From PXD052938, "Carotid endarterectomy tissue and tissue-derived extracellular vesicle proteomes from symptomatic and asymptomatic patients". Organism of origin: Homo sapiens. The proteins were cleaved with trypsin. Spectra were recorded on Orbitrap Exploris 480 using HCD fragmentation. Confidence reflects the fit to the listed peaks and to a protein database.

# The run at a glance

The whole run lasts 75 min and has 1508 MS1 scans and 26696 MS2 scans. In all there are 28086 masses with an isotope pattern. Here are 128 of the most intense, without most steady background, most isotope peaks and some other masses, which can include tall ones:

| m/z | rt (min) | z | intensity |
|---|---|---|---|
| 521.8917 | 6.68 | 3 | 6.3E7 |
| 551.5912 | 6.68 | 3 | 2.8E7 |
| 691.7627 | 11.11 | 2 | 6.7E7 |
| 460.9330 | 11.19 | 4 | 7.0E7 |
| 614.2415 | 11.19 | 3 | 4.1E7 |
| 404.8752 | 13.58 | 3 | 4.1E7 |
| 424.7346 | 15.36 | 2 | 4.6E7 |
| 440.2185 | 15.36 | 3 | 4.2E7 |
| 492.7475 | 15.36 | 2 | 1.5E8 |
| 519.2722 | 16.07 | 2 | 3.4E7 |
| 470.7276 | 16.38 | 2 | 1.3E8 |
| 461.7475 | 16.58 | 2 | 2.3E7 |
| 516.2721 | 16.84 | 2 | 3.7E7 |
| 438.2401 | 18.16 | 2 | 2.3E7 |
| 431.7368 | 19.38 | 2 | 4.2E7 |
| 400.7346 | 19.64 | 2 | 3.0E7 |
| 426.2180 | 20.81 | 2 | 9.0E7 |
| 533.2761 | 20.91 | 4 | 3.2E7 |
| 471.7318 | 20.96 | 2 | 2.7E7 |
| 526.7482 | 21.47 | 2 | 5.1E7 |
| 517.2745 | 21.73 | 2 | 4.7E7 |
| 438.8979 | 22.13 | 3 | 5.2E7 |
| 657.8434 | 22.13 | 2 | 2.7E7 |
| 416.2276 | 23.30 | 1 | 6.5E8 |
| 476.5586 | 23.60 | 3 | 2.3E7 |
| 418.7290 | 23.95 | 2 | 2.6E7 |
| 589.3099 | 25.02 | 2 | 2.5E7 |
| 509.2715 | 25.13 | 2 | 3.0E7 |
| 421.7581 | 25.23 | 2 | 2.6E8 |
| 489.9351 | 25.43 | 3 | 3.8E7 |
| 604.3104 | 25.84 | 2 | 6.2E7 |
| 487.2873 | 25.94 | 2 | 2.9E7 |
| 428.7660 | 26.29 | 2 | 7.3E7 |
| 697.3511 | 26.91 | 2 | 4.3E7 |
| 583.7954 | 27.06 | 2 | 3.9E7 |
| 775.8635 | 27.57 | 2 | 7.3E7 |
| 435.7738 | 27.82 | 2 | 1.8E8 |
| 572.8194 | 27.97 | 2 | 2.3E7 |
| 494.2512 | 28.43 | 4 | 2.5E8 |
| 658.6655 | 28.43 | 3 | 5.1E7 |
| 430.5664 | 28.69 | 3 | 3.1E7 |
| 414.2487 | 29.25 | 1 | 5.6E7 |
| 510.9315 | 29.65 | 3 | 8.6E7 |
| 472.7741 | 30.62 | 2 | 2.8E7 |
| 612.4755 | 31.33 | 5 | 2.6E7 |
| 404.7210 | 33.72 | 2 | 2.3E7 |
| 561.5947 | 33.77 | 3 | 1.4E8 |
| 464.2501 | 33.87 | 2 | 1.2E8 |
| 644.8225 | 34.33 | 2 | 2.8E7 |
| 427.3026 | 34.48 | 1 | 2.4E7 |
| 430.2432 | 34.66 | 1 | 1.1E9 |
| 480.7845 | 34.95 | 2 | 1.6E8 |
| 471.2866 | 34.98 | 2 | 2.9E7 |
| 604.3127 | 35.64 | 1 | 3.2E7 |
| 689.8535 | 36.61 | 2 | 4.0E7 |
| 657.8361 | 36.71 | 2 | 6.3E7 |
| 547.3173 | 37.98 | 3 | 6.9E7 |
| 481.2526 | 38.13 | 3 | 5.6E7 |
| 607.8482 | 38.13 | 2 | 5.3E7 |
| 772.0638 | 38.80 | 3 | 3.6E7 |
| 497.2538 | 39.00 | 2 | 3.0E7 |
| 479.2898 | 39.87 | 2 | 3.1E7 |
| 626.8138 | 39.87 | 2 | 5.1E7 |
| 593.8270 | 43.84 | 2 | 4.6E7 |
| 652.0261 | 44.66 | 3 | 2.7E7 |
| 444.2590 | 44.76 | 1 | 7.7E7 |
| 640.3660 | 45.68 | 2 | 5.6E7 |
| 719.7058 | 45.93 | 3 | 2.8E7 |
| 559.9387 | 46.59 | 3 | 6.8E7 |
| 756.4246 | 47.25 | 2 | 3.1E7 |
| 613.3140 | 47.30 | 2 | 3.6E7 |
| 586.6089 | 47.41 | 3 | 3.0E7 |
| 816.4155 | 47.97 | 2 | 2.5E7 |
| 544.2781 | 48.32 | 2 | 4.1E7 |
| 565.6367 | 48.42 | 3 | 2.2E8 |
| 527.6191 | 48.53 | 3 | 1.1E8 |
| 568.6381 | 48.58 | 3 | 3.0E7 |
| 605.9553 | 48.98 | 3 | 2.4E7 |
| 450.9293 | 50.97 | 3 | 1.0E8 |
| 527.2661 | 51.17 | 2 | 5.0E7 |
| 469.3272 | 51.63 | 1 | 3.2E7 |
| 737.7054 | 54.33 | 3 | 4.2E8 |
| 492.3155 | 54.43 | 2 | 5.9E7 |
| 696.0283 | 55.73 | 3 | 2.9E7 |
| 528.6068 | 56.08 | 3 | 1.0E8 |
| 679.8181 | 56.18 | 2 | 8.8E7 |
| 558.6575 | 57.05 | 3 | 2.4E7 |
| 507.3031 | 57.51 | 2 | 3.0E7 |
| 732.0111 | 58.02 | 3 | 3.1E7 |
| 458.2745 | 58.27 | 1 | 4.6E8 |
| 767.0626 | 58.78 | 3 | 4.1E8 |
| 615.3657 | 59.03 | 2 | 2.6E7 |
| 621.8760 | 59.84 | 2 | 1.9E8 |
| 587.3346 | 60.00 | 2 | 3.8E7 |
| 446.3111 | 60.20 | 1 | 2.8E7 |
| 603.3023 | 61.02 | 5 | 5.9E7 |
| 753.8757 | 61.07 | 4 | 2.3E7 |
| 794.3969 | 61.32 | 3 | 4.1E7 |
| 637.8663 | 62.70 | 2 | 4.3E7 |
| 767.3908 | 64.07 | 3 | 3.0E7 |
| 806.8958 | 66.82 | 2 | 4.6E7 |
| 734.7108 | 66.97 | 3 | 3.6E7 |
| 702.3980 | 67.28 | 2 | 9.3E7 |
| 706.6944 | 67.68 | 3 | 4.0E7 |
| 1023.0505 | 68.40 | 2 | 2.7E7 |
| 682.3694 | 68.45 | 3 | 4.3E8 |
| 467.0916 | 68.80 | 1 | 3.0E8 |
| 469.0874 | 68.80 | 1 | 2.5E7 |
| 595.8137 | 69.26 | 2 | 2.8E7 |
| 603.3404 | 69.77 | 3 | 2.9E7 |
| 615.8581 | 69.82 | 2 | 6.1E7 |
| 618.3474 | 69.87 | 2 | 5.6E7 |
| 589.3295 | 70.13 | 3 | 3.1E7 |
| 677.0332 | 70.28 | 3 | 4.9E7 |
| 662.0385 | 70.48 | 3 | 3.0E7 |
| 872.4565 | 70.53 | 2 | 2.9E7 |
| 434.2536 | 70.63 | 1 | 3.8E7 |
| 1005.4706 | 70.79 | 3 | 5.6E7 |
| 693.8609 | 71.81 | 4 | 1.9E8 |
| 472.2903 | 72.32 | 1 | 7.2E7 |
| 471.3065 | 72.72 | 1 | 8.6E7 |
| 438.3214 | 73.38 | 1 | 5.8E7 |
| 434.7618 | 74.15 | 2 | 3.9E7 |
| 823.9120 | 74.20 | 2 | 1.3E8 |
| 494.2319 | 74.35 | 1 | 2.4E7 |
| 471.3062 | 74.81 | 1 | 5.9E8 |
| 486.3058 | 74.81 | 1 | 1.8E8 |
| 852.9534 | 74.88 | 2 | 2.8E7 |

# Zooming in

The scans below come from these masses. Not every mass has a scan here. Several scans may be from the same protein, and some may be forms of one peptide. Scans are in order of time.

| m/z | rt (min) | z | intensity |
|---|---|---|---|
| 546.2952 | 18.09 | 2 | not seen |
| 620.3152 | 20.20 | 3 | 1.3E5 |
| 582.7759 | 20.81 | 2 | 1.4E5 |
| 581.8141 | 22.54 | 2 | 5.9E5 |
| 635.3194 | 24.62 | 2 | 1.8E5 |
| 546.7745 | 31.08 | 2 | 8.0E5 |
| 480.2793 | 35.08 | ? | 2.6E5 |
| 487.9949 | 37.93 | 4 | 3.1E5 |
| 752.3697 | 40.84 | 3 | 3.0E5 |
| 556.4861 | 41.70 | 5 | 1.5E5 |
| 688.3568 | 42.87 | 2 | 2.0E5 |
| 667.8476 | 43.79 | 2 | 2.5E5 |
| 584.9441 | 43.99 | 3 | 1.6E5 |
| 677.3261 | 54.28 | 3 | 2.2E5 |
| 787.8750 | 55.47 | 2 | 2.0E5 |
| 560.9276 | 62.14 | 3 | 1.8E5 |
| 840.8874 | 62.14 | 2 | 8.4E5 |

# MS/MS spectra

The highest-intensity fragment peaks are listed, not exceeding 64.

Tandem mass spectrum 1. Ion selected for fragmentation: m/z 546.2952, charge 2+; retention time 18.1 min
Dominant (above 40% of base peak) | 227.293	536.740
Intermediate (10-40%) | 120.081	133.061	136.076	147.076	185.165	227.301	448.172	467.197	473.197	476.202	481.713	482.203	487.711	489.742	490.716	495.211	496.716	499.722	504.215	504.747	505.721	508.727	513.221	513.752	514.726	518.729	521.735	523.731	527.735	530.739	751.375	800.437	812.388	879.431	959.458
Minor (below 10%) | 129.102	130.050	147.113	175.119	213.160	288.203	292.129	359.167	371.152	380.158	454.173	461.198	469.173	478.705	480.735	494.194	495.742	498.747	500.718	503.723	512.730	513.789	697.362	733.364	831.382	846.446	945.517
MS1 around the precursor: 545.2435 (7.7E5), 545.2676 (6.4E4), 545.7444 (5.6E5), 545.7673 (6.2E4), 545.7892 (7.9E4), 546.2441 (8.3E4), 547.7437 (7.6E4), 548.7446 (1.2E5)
Likeliest peptide: LVQYRGEVQ
Certainty: about even
Other candidates: n/a
Protein: Apolipoprotein E (APOE, P02649), if the peptide is right
Fragment annotation:
879.431,y7
185.165,a2
136.076,immonium Y
147.076,y1
751.375,y6
846.446,b7
213.160,b2
945.517,b8
130.050,y1-NH3
733.364,y6-H2O

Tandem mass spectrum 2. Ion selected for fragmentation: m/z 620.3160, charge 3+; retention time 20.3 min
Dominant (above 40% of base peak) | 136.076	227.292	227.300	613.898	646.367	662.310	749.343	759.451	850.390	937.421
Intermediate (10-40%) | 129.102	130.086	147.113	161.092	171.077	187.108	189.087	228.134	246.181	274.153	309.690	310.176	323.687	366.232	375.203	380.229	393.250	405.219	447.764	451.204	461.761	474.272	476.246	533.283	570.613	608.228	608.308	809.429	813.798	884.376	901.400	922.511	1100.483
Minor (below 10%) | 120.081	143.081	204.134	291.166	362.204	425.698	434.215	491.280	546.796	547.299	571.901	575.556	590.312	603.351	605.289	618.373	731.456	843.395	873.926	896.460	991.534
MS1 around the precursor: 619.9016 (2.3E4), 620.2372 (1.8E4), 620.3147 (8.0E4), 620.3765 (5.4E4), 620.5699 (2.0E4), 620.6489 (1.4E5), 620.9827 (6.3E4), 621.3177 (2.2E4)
Likeliest peptide: IPAHQVLYSTSGENASGK
Certainty: almost certain
Other candidates: n/a
Protein: Myoferlin (MYOF, Q9NZM1)
Fragment annotation:
749.343,y8
136.076,immonium Y
646.367,b6
937.421,y10
662.310,y7
759.451,b7
850.390,y9
129.102,y1-H2O
147.113,y1
1100.483,y11
323.687,b6++
380.229,b7++
922.511,b8
533.283,internal-PAHQV
187.108,y2-NH3
189.087,internal-ST
461.761,b8++
274.153,b5++
130.086,y1-NH3
171.077,internal-ST-H2O
228.134,internal-QV
161.092,internal-ST-CO
476.246,y5
605.289,y6
991.534,b9-H2O
291.166,y3
204.134,y2
731.456,a7
362.204,y4
590.312,b11-H2O++
434.215,internal-PAHQ
547.299,b5
425.698,y9++
618.373,a6
546.796,b10-H2O++

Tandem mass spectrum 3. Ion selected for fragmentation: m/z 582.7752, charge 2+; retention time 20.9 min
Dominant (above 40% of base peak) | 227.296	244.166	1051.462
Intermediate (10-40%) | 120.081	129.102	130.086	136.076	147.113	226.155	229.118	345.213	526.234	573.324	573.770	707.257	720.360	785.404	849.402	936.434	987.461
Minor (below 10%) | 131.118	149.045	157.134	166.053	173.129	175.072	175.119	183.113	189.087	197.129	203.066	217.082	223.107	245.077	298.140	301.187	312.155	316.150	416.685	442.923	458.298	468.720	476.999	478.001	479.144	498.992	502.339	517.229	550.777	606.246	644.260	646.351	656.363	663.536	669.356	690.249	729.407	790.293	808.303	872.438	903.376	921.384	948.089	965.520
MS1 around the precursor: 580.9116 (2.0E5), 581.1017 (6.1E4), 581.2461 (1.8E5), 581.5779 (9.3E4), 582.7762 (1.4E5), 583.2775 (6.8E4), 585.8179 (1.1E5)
Likeliest peptide: LN[Deamidated]SEM[Oxidation]DITPK
Certainty: almost certain
Other candidates: n/a
Protein: Myoferlin (MYOF, Q9NZM1)
Fragment annotation:
244.166,y2
1051.462,y9
345.213,y3
129.102,y1-H2O
987.461,y9-CH4SO
936.434,y8
720.360,y6
229.118,b2
573.324,y5
147.113,y1
849.402,y7
573.770,precursor-H2O++
707.257,b6
526.234,y9++
130.086,y1-NH3
226.155,y2-H2O
785.404,y7-CH4SO
550.777,precursor-CH4SO++
458.298,y4
921.384,b8
656.363,y6-CH4SO
479.144,internal-N[Deamidated]SEM[Oxidation]
872.438,y8-CH4SO
316.150,b3
903.376,b8-H2O
298.140,b3-H2O
468.720,y8++
203.066,internal-N[Deamidated]S
217.082,internal-SE
175.072,internal-N[Deamidated]S-CO
517.229,y9-H2O++
189.087,internal-SE-CO

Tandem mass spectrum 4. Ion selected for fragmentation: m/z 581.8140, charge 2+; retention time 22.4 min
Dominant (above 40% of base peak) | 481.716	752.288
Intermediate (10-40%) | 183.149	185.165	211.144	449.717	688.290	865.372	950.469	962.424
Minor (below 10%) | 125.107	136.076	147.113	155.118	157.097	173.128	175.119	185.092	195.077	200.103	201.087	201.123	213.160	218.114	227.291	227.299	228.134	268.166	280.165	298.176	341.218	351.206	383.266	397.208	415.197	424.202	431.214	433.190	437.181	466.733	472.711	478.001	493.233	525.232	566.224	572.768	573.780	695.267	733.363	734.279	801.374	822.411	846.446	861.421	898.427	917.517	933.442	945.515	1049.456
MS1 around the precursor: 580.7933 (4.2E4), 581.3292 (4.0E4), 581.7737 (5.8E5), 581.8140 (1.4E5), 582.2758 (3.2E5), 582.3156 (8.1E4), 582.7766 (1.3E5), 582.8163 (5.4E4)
Likeliest peptide: LVQYRGEVQA
Certainty: more likely than not
Other candidates: n/a
Protein: Apolipoprotein E (APOE, P02649), if the peptide is right
Fragment annotation:
185.165,a2
950.469,y8
945.515,b8
846.446,b7
213.160,b2
201.087,y2-NH3
200.103,y2-H2O
933.442,y8-NH3
822.411,y7
218.114,y2
136.076,immonium Y
917.517,a8
341.218,b3
466.733,y8-H2O++

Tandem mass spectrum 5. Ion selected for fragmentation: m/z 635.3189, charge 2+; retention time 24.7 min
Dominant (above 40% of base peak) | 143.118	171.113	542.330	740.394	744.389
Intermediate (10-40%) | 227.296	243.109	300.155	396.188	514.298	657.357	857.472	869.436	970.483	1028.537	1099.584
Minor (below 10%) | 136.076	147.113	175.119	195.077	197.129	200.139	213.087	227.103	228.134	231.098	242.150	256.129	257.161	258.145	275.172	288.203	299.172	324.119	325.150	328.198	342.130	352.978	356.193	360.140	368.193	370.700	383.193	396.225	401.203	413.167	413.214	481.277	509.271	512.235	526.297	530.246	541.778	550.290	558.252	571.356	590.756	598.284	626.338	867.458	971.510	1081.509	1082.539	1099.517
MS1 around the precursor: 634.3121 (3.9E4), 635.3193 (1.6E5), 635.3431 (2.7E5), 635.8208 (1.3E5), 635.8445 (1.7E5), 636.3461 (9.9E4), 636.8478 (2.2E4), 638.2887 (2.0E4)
Likeliest peptide: AVETEPEPELR
Certainty: almost certain
Other candidates: n/a
Protein: Apolipoprotein E (APOE, P02649)
Fragment annotation:
740.394,y6
143.118,a2
171.113,b2
970.483,y8
514.298,y4
869.436,y7
300.155,b3
370.700,y6++
383.193,b4-H2O
512.235,b5-H2O
342.130,internal-ETE-H2O
1099.517,y9
401.203,b4
231.098,internal-ET
288.203,y2
213.087,internal-ET-H2O
1081.509,y9-H2O
227.103,internal-EP
175.119,y1
530.246,b5
360.140,internal-ETE

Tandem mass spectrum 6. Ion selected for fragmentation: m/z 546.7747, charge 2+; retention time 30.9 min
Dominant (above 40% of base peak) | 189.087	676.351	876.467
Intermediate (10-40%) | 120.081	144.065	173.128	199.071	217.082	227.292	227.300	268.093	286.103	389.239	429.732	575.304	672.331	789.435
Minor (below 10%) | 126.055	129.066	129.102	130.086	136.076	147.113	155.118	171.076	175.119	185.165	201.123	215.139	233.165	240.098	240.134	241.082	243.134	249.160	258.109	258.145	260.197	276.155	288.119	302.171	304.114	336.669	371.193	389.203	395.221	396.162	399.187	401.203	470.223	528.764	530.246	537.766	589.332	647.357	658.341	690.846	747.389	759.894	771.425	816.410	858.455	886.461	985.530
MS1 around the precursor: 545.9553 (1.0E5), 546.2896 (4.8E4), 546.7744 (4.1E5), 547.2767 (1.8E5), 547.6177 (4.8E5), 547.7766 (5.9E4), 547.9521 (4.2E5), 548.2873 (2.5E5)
Likeliest peptide: DTSITGELEK
Certainty: almost certain
Other candidates: n/a
Protein: Myosin-11 (MYH11, P35749)
Fragment annotation:
676.351,y6
876.467,y8
189.087,a2
286.103,b3-H2O
789.435,y7
575.304,y5
217.082,b2
199.071,b2-H2O
429.732,y8-H2O++
173.128,internal-SI-CO
389.239,y3
147.113,y1
304.114,b3
276.155,y2
129.102,y1-H2O
399.187,b4-H2O
130.086,y1-NH3
201.123,internal-SI
258.145,y2-H2O
537.766,precursor-H2O++
858.455,y8-H2O
288.119,internal-TGE
215.139,internal-IT
658.341,y6-H2O
401.203,internal-ITGE
243.134,internal-EL
302.171,internal-TSI
771.425,y7-H2O
395.221,y7++

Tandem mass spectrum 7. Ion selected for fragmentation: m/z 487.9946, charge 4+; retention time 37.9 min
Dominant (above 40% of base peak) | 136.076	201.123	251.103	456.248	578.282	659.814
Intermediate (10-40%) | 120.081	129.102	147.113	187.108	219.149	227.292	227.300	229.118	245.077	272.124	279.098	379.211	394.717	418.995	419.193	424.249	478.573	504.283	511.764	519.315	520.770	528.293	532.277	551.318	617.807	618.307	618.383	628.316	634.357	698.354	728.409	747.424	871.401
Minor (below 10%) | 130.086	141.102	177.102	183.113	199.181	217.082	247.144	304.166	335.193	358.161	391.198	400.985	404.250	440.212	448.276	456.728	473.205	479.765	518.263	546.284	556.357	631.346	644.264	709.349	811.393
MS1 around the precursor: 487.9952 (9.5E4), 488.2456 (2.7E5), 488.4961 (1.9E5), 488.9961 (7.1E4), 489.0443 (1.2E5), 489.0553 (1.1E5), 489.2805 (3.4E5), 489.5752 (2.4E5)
Likeliest peptide: IDVGFVYDEPGHAVM[Oxidation]RK
Certainty: almost certain
Other candidates: n/a
Protein: Myoferlin (MYOF, Q9NZM1)
Fragment annotation:
136.076,immonium Y
201.123,a2
456.248,y8++
659.814,y11++
578.282,y10++
251.103,internal-YD-CO
120.081,immonium F
229.118,b2
424.249,y8-CH4SO++
532.277,b5
520.770,y9++
147.113,y1
511.764,y9-H2O++
219.149,internal-FV-CO
419.193,internal-DVGF
129.102,y1-H2O
279.098,internal-YD
379.211,y6++
245.077,internal-DE
504.283,a5
272.124,internal-DVG
304.166,internal-VGF
631.346,b6
811.393,y14++
217.082,internal-DE-CO
130.086,y1-NH3
247.144,internal-FV
546.284,y10-CH4SO++
709.349,y12++
556.357,y5-CH4SO
440.212,y11+++

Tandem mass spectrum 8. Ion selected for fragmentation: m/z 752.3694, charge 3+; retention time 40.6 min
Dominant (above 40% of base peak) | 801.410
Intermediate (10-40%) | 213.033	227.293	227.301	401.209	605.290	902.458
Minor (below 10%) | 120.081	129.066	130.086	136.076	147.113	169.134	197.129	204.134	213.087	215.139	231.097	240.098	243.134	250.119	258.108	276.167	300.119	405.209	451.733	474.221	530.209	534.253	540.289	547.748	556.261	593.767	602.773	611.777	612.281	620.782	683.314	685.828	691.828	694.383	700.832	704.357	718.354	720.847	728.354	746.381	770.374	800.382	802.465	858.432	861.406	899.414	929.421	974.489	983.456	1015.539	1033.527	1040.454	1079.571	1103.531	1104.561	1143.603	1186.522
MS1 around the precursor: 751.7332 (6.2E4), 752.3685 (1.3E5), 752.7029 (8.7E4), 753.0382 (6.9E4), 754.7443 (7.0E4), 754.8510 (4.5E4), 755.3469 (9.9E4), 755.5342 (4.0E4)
Likeliest peptide: AYK[Hex]SELEEQLTPVAEETR
Certainty: highly likely
Other candidates: n/a
Protein: Apolipoprotein E (APOE, P02649)
Fragment annotation:
801.410,y7
902.458,y8
401.209,y7++
605.290,y5
1015.539,y9
704.357,y6
213.087,internal-ET-H2O
451.733,y8++
620.782,b9++
136.076,immonium Y
169.134,internal-PV-CO
258.108,internal-EQ
215.139,internal-LT
276.167,y2
197.129,internal-PV
612.281,b4
547.748,b8-H2O++
611.777,b9-H2O++
240.098,internal-EQ-H2O
243.134,internal-EL
534.253,y4
1143.603,y10
983.456,b7
231.097,internal-ET
405.209,y3

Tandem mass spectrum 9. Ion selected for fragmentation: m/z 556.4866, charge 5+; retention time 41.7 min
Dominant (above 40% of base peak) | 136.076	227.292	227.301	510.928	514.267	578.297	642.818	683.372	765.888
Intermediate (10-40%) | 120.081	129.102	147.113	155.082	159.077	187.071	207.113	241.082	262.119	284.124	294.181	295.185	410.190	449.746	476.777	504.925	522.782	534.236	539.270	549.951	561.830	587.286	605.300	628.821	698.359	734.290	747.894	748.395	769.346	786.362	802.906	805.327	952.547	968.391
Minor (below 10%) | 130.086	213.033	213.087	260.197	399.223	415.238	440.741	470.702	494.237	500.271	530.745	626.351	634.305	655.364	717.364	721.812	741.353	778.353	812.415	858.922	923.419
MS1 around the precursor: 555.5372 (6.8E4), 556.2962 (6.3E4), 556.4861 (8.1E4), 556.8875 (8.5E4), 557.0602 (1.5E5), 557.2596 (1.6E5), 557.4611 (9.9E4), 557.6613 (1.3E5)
Likeliest peptide: VRVGDRNTEQEEGGEAVHEVEVVIK
Certainty: highly likely
Other candidates: n/a
Protein: Coagulation factor X (F10, P00742)
Fragment annotation:
683.372,y13++
578.297,b10++
514.267,b9++
642.818,b11++
120.081,b2-NH3++
147.113,y1
129.102,y1-H2O
449.746,b8++
561.830,y10++
748.395,y14++ 13C
476.777,y8++
747.894,y14++
952.547,y8
812.415,y15++
260.197,y2
399.223,b7++
626.351,y11++
634.305,b11-NH3++
130.086,y1-NH3
440.741,b8-H2O++
Likely co-fragmented peptide: AYFHNGDYPGEPFILHHSTSYNSK/5 at m/z 557.06, with y7 786.362, b7 805.327, y8 923.419, b8 968.391

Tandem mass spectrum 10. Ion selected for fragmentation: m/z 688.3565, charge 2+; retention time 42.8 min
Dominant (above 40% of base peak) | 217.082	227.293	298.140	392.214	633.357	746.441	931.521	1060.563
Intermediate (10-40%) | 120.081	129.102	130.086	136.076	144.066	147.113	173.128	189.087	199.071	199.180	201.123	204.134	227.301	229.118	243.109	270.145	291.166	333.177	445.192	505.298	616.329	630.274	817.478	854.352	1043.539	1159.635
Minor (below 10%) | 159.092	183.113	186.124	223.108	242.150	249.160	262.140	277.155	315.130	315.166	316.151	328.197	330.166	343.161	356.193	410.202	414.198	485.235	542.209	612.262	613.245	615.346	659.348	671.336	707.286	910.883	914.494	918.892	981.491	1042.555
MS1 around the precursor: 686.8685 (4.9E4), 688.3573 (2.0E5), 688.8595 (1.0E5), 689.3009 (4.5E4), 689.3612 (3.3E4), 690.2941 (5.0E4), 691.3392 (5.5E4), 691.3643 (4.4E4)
Likeliest peptide: DTVENAIQITSGK
Certainty: almost certain
Other candidates: n/a
Protein: Prolyl endopeptidase FAP (FAP, Q12884)
Fragment annotation:
1060.563,y10
931.521,y9
298.140,b3-H2O
746.441,y7
392.214,y4
633.357,y6
217.082,b2
199.071,b2-H2O
817.478,y8
229.118,internal-VE
630.274,b6
291.166,y3
189.087,a2
505.298,y5
204.134,y2
201.123,internal-TV
129.102,y1-H2O
147.113,y1
173.128,internal-TV-CO
1043.539,y10-NH3
1159.635,y11
445.192,b4
130.086,y1-NH3
616.329,y6-NH3
316.151,b3
242.150,internal-IQ
914.494,y9-NH3
343.161,internal-VEN
315.130,internal-ENA
613.245,b6-NH3
612.262,b6-H2O
1042.555,y10-H2O
183.113,internal-TV-H2O
414.198,internal-VENA
542.209,b5-NH3
615.346,y6-H2O
330.166,internal-TVE
186.124,y2-H2O

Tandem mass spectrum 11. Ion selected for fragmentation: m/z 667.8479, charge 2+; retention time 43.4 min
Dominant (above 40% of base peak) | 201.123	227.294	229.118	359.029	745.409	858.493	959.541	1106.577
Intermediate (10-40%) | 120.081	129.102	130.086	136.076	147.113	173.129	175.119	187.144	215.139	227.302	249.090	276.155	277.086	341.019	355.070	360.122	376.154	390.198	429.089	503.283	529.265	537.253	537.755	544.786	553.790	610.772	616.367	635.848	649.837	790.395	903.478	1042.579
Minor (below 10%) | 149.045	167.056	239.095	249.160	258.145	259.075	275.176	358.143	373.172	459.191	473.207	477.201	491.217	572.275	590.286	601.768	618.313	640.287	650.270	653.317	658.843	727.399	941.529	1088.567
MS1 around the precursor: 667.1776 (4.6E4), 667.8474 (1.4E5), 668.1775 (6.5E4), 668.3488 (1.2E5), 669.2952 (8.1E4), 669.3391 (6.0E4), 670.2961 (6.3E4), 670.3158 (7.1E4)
Likeliest peptide: VEM[Oxidation]TLEILNEK
Certainty: almost certain
Other candidates: n/a
Protein: Myoferlin (MYOF, Q9NZM1)
Fragment annotation:
745.409,y6
959.541,y8
201.123,a2
229.118,b2
858.493,y7
1106.577,y9
616.367,y5
503.283,y4
390.198,y3
147.113,y1
187.144,internal-TL-CO
215.139,internal-TL
129.102,y1-H2O
544.786,y9-H2O++
1042.579,y9-CH4SO
376.154,b3
276.155,y2
553.790,y9++
277.086,internal-EM[Oxidation]
130.086,y1-NH3
249.090,internal-M[Oxidation]T
635.848,precursor-CH4SO++
727.399,y6-H2O
358.143,b3-H2O
477.201,b4
1088.567,y9-H2O
373.172,y3-NH3
459.191,b4-H2O
590.286,b5
572.275,b5-H2O
491.217,internal-EM[Oxidation]TL
258.145,y2-H2O
941.529,y8-H2O
259.075,internal-EM[Oxidation]-H2O
658.843,precursor-H2O++
618.313,y10++

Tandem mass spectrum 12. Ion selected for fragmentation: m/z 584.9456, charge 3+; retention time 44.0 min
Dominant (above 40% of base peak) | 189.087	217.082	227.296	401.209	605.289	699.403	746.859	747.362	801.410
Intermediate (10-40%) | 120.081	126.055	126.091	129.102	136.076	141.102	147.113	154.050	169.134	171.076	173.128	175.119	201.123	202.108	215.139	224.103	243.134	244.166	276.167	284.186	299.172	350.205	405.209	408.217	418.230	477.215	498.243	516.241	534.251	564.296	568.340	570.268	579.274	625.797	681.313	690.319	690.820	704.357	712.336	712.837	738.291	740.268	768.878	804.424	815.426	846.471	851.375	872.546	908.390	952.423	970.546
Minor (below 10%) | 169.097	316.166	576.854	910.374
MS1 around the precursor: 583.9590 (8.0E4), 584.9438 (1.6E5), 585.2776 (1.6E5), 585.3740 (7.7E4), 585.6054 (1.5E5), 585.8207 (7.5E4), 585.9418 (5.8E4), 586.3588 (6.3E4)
Relative to scan 8, this peptide measures about 502.27 Da lighter. Shared peaks include that scan's y2, y3, y4, y5, y6, y7 and y7++.
Likeliest peptide: SELEEQLTPVAEETR plus a sodium ion in place of a proton (+21.982 Da), site not determined
Certainty: highly likely
Other candidates: n/a
Protein: Apolipoprotein E (APOE, P02649)
Fragment annotation:
801.410,y7
217.082,b2
189.087,a2
605.289,y5
401.209,y7++
276.167,y2
768.878,y13++
704.357,y6
243.134,internal-EL
712.837,y12++ 13C
534.251,y4
215.139,internal-LT
712.336,y12++
952.423,b8
175.119,y1
405.209,y3
516.241,y4-H2O
851.375,b7
579.274,precursor-NH3+++
738.291,b6

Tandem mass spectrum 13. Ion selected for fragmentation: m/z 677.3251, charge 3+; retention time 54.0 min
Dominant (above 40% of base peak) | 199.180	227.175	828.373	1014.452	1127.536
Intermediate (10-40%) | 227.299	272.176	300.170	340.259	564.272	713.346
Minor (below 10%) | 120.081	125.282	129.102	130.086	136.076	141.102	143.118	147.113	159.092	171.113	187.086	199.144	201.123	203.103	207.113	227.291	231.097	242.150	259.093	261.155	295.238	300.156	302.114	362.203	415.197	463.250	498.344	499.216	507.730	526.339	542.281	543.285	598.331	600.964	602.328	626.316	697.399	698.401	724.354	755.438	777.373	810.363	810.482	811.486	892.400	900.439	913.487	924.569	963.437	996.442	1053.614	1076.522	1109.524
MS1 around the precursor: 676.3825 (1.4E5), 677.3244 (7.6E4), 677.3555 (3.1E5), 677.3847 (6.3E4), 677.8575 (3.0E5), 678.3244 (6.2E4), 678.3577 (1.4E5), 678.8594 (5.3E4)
Likeliest peptide: TEPGFHWVIADGEDTTVR
Certainty: highly likely
Other candidates: n/a
Protein: Deoxyribonuclease-1-like 1 (DNASE1L1, P49184)
Fragment annotation:
828.373,b15++
900.439,y16++
159.092,immonium W
203.103,a2
231.097,b2
120.081,immonium F
963.437,y9
300.156,a3
892.400,y8
1076.522,y10
777.373,y7
Likely co-fragmented peptide: LIIWDSYTTNK/2 at m/z 677.36, with y1 147.113, b2 227.175, y2 261.155, b3 340.259, y3 362.203, y4 463.250, b4 526.339, y5 626.316, y6 713.346, y8 1014.452, y9 1127.536

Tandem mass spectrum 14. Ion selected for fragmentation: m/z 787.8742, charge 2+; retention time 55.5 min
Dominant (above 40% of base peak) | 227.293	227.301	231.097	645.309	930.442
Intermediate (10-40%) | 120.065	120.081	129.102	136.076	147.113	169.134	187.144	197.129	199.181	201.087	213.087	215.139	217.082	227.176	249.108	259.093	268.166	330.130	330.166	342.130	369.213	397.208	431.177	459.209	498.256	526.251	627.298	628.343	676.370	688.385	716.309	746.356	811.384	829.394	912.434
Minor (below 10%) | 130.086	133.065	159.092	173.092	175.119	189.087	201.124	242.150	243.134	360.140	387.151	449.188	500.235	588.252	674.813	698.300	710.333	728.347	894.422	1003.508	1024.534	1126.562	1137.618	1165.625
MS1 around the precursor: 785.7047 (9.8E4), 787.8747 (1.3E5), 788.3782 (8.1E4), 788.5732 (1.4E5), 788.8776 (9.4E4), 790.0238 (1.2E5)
Likeliest peptide: SELEEQLTPVAEET
Certainty: almost certain
Other candidates: n/a
Protein: Apolipoprotein E (APOE, P02649)
Fragment annotation:
645.309,y6
231.097,y2-H2O
930.442,b8
746.356,y7
217.082,b2
397.208,internal-PVAE
829.394,b7
526.251,internal-PVAEE
627.298,y6-H2O
120.065,y1
330.166,b3
249.108,y2
716.309,b6
912.434,b8-H2O
268.166,internal-PVA
201.087,internal-AE
330.130,internal-AEE
459.209,b4
187.144,internal-LT-CO
431.177,y4-H2O
215.139,internal-LT
259.093,internal-EE
369.213,internal-TPVA
811.384,b7-H2O
197.129,internal-PV
169.134,internal-PV-CO
449.188,y4
173.092,internal-AE-CO
728.347,y7-H2O
360.140,y3-H2O
588.252,b5
1126.562,b10
500.235,internal-LEEQ
189.087,a2
243.134,internal-EL
387.151,internal-EEQ
242.150,internal-QL
698.300,b6-H2O

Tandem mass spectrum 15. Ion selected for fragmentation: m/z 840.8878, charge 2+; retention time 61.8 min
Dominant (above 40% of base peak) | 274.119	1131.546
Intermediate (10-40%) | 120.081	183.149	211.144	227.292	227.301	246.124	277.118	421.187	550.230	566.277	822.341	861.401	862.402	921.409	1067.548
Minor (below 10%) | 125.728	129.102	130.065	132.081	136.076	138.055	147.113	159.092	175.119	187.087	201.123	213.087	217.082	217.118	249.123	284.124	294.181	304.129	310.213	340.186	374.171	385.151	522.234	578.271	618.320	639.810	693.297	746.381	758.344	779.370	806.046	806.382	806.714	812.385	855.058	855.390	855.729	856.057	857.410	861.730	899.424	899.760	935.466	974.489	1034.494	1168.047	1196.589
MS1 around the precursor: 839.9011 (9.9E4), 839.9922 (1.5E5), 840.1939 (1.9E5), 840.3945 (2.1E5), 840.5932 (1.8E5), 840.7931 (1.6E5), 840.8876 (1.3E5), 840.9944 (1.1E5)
Likeliest peptide: SWFEPLVEDM[Oxidation]QRQ
Certainty: almost certain
Other candidates: n/a
Protein: Apolipoprotein E (APOE, P02649)
Fragment annotation:
1131.546,y9
274.119,b2
1067.548,y9-CH4SO
246.124,a2
566.277,y9++
421.187,b3
822.341,y6
120.081,immonium F
277.118,internal-FE
921.409,y7
550.230,b4
183.149,internal-PL-CO
211.144,internal-PL
249.123,internal-FE-CO
693.297,y5
1196.589,y10-CH4SO
857.410,y7-CH4SO
522.234,a4
578.271,y4
159.092,immonium W
1034.494,y8
758.344,y6-CH4SO
310.213,internal-PLV
340.186,internal-EPL
374.171,internal-FEP

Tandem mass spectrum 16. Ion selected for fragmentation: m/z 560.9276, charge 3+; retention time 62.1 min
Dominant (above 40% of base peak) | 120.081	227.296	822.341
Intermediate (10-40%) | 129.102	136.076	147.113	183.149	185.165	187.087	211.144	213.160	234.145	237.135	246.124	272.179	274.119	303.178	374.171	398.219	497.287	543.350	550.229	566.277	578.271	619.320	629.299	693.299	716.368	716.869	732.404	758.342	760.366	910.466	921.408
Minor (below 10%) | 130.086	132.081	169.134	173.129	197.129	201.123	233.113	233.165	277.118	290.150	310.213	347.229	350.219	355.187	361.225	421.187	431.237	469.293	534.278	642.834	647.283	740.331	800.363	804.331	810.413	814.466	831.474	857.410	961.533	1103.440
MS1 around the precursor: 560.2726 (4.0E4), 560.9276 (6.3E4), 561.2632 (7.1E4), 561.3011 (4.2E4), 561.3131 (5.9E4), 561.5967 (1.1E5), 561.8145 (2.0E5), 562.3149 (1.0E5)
Same neutral mass as scan 15, in a different charge state and at about the same time. Recurring here: scan 15's b2, b3, b4, y4, y5, y6, y7 and y9++.
Likeliest peptide: SWFEPLVEDM[Oxidation]QRQ
Certainty: almost certain
Other candidates: n/a
Protein: Apolipoprotein E (APOE, P02649)
Fragment annotation:
120.081,immonium F
822.341,y6
274.119,b2
246.124,a2
921.408,y7
693.299,y5
566.277,y9++
758.342,y6-CH4SO
760.366,b6
550.229,b4
578.271,y4
374.171,internal-FEP
303.178,y2
629.299,y5-CH4SO
310.213,internal-PLV
804.331,y6-H2O
421.187,b3
647.283,b5
431.237,y3
857.410,y7-CH4SO
534.278,y9-CH4SO++

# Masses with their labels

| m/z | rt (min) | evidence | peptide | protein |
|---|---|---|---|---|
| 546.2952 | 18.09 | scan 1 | LVQYRGEVQ (uncertain) | APOE, if the peptide is right |
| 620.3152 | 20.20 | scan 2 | IPAHQVLYSTSGENASGK | MYOF |
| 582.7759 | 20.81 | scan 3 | LN[Deamidated]SEM[Oxidation]DITPK | MYOF |
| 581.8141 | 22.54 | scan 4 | LVQYRGEVQA (uncertain) | APOE, if the peptide is right |
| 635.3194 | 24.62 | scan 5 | AVETEPEPELR | APOE |
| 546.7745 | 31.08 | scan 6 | DTSITGELEK | MYH11 |
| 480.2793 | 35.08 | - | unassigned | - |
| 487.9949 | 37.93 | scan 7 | IDVGFVYDEPGHAVM[Oxidation]RK | MYOF |
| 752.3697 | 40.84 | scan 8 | AYK[Hex]SELEEQLTPVAEETR | APOE |
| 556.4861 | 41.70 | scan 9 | VRVGDRNTEQEEGGEAVHEVEVVIK | F10 |
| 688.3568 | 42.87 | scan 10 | DTVENAIQITSGK | FAP |
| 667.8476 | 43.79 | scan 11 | VEM[Oxidation]TLEILNEK | MYOF |
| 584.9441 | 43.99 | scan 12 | SELEEQLTPVAEETR, carrying a sodium ion in place of a proton (+21.982 Da) at an undetermined site | APOE |
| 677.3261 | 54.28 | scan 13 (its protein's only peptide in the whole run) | TEPGFHWVIADGEDTTVR | DNASE1L1 (rests on one peptide) |
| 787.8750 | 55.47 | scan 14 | SELEEQLTPVAEET | APOE |
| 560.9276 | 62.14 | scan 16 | SWFEPLVEDM[Oxidation]QRQ | APOE |
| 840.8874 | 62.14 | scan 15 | SWFEPLVEDM[Oxidation]QRQ | APOE |

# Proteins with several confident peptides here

- Scans 2, 3, 7 and 11: 4 peptides of Myoferlin (MYOF, Q9NZM1). These scans cover residues 282-298, 791-808, 1238-1247 and 1966-1976 of its 2061 residues.
- Scans 5, 8, 12, 14, 15 and 16: 5 peptides of Apolipoprotein E (APOE, P02649). These scans cover residues 23-33, 91-108 and 281-293 of its 317 residues. Scans 1 and 4 may belong here too.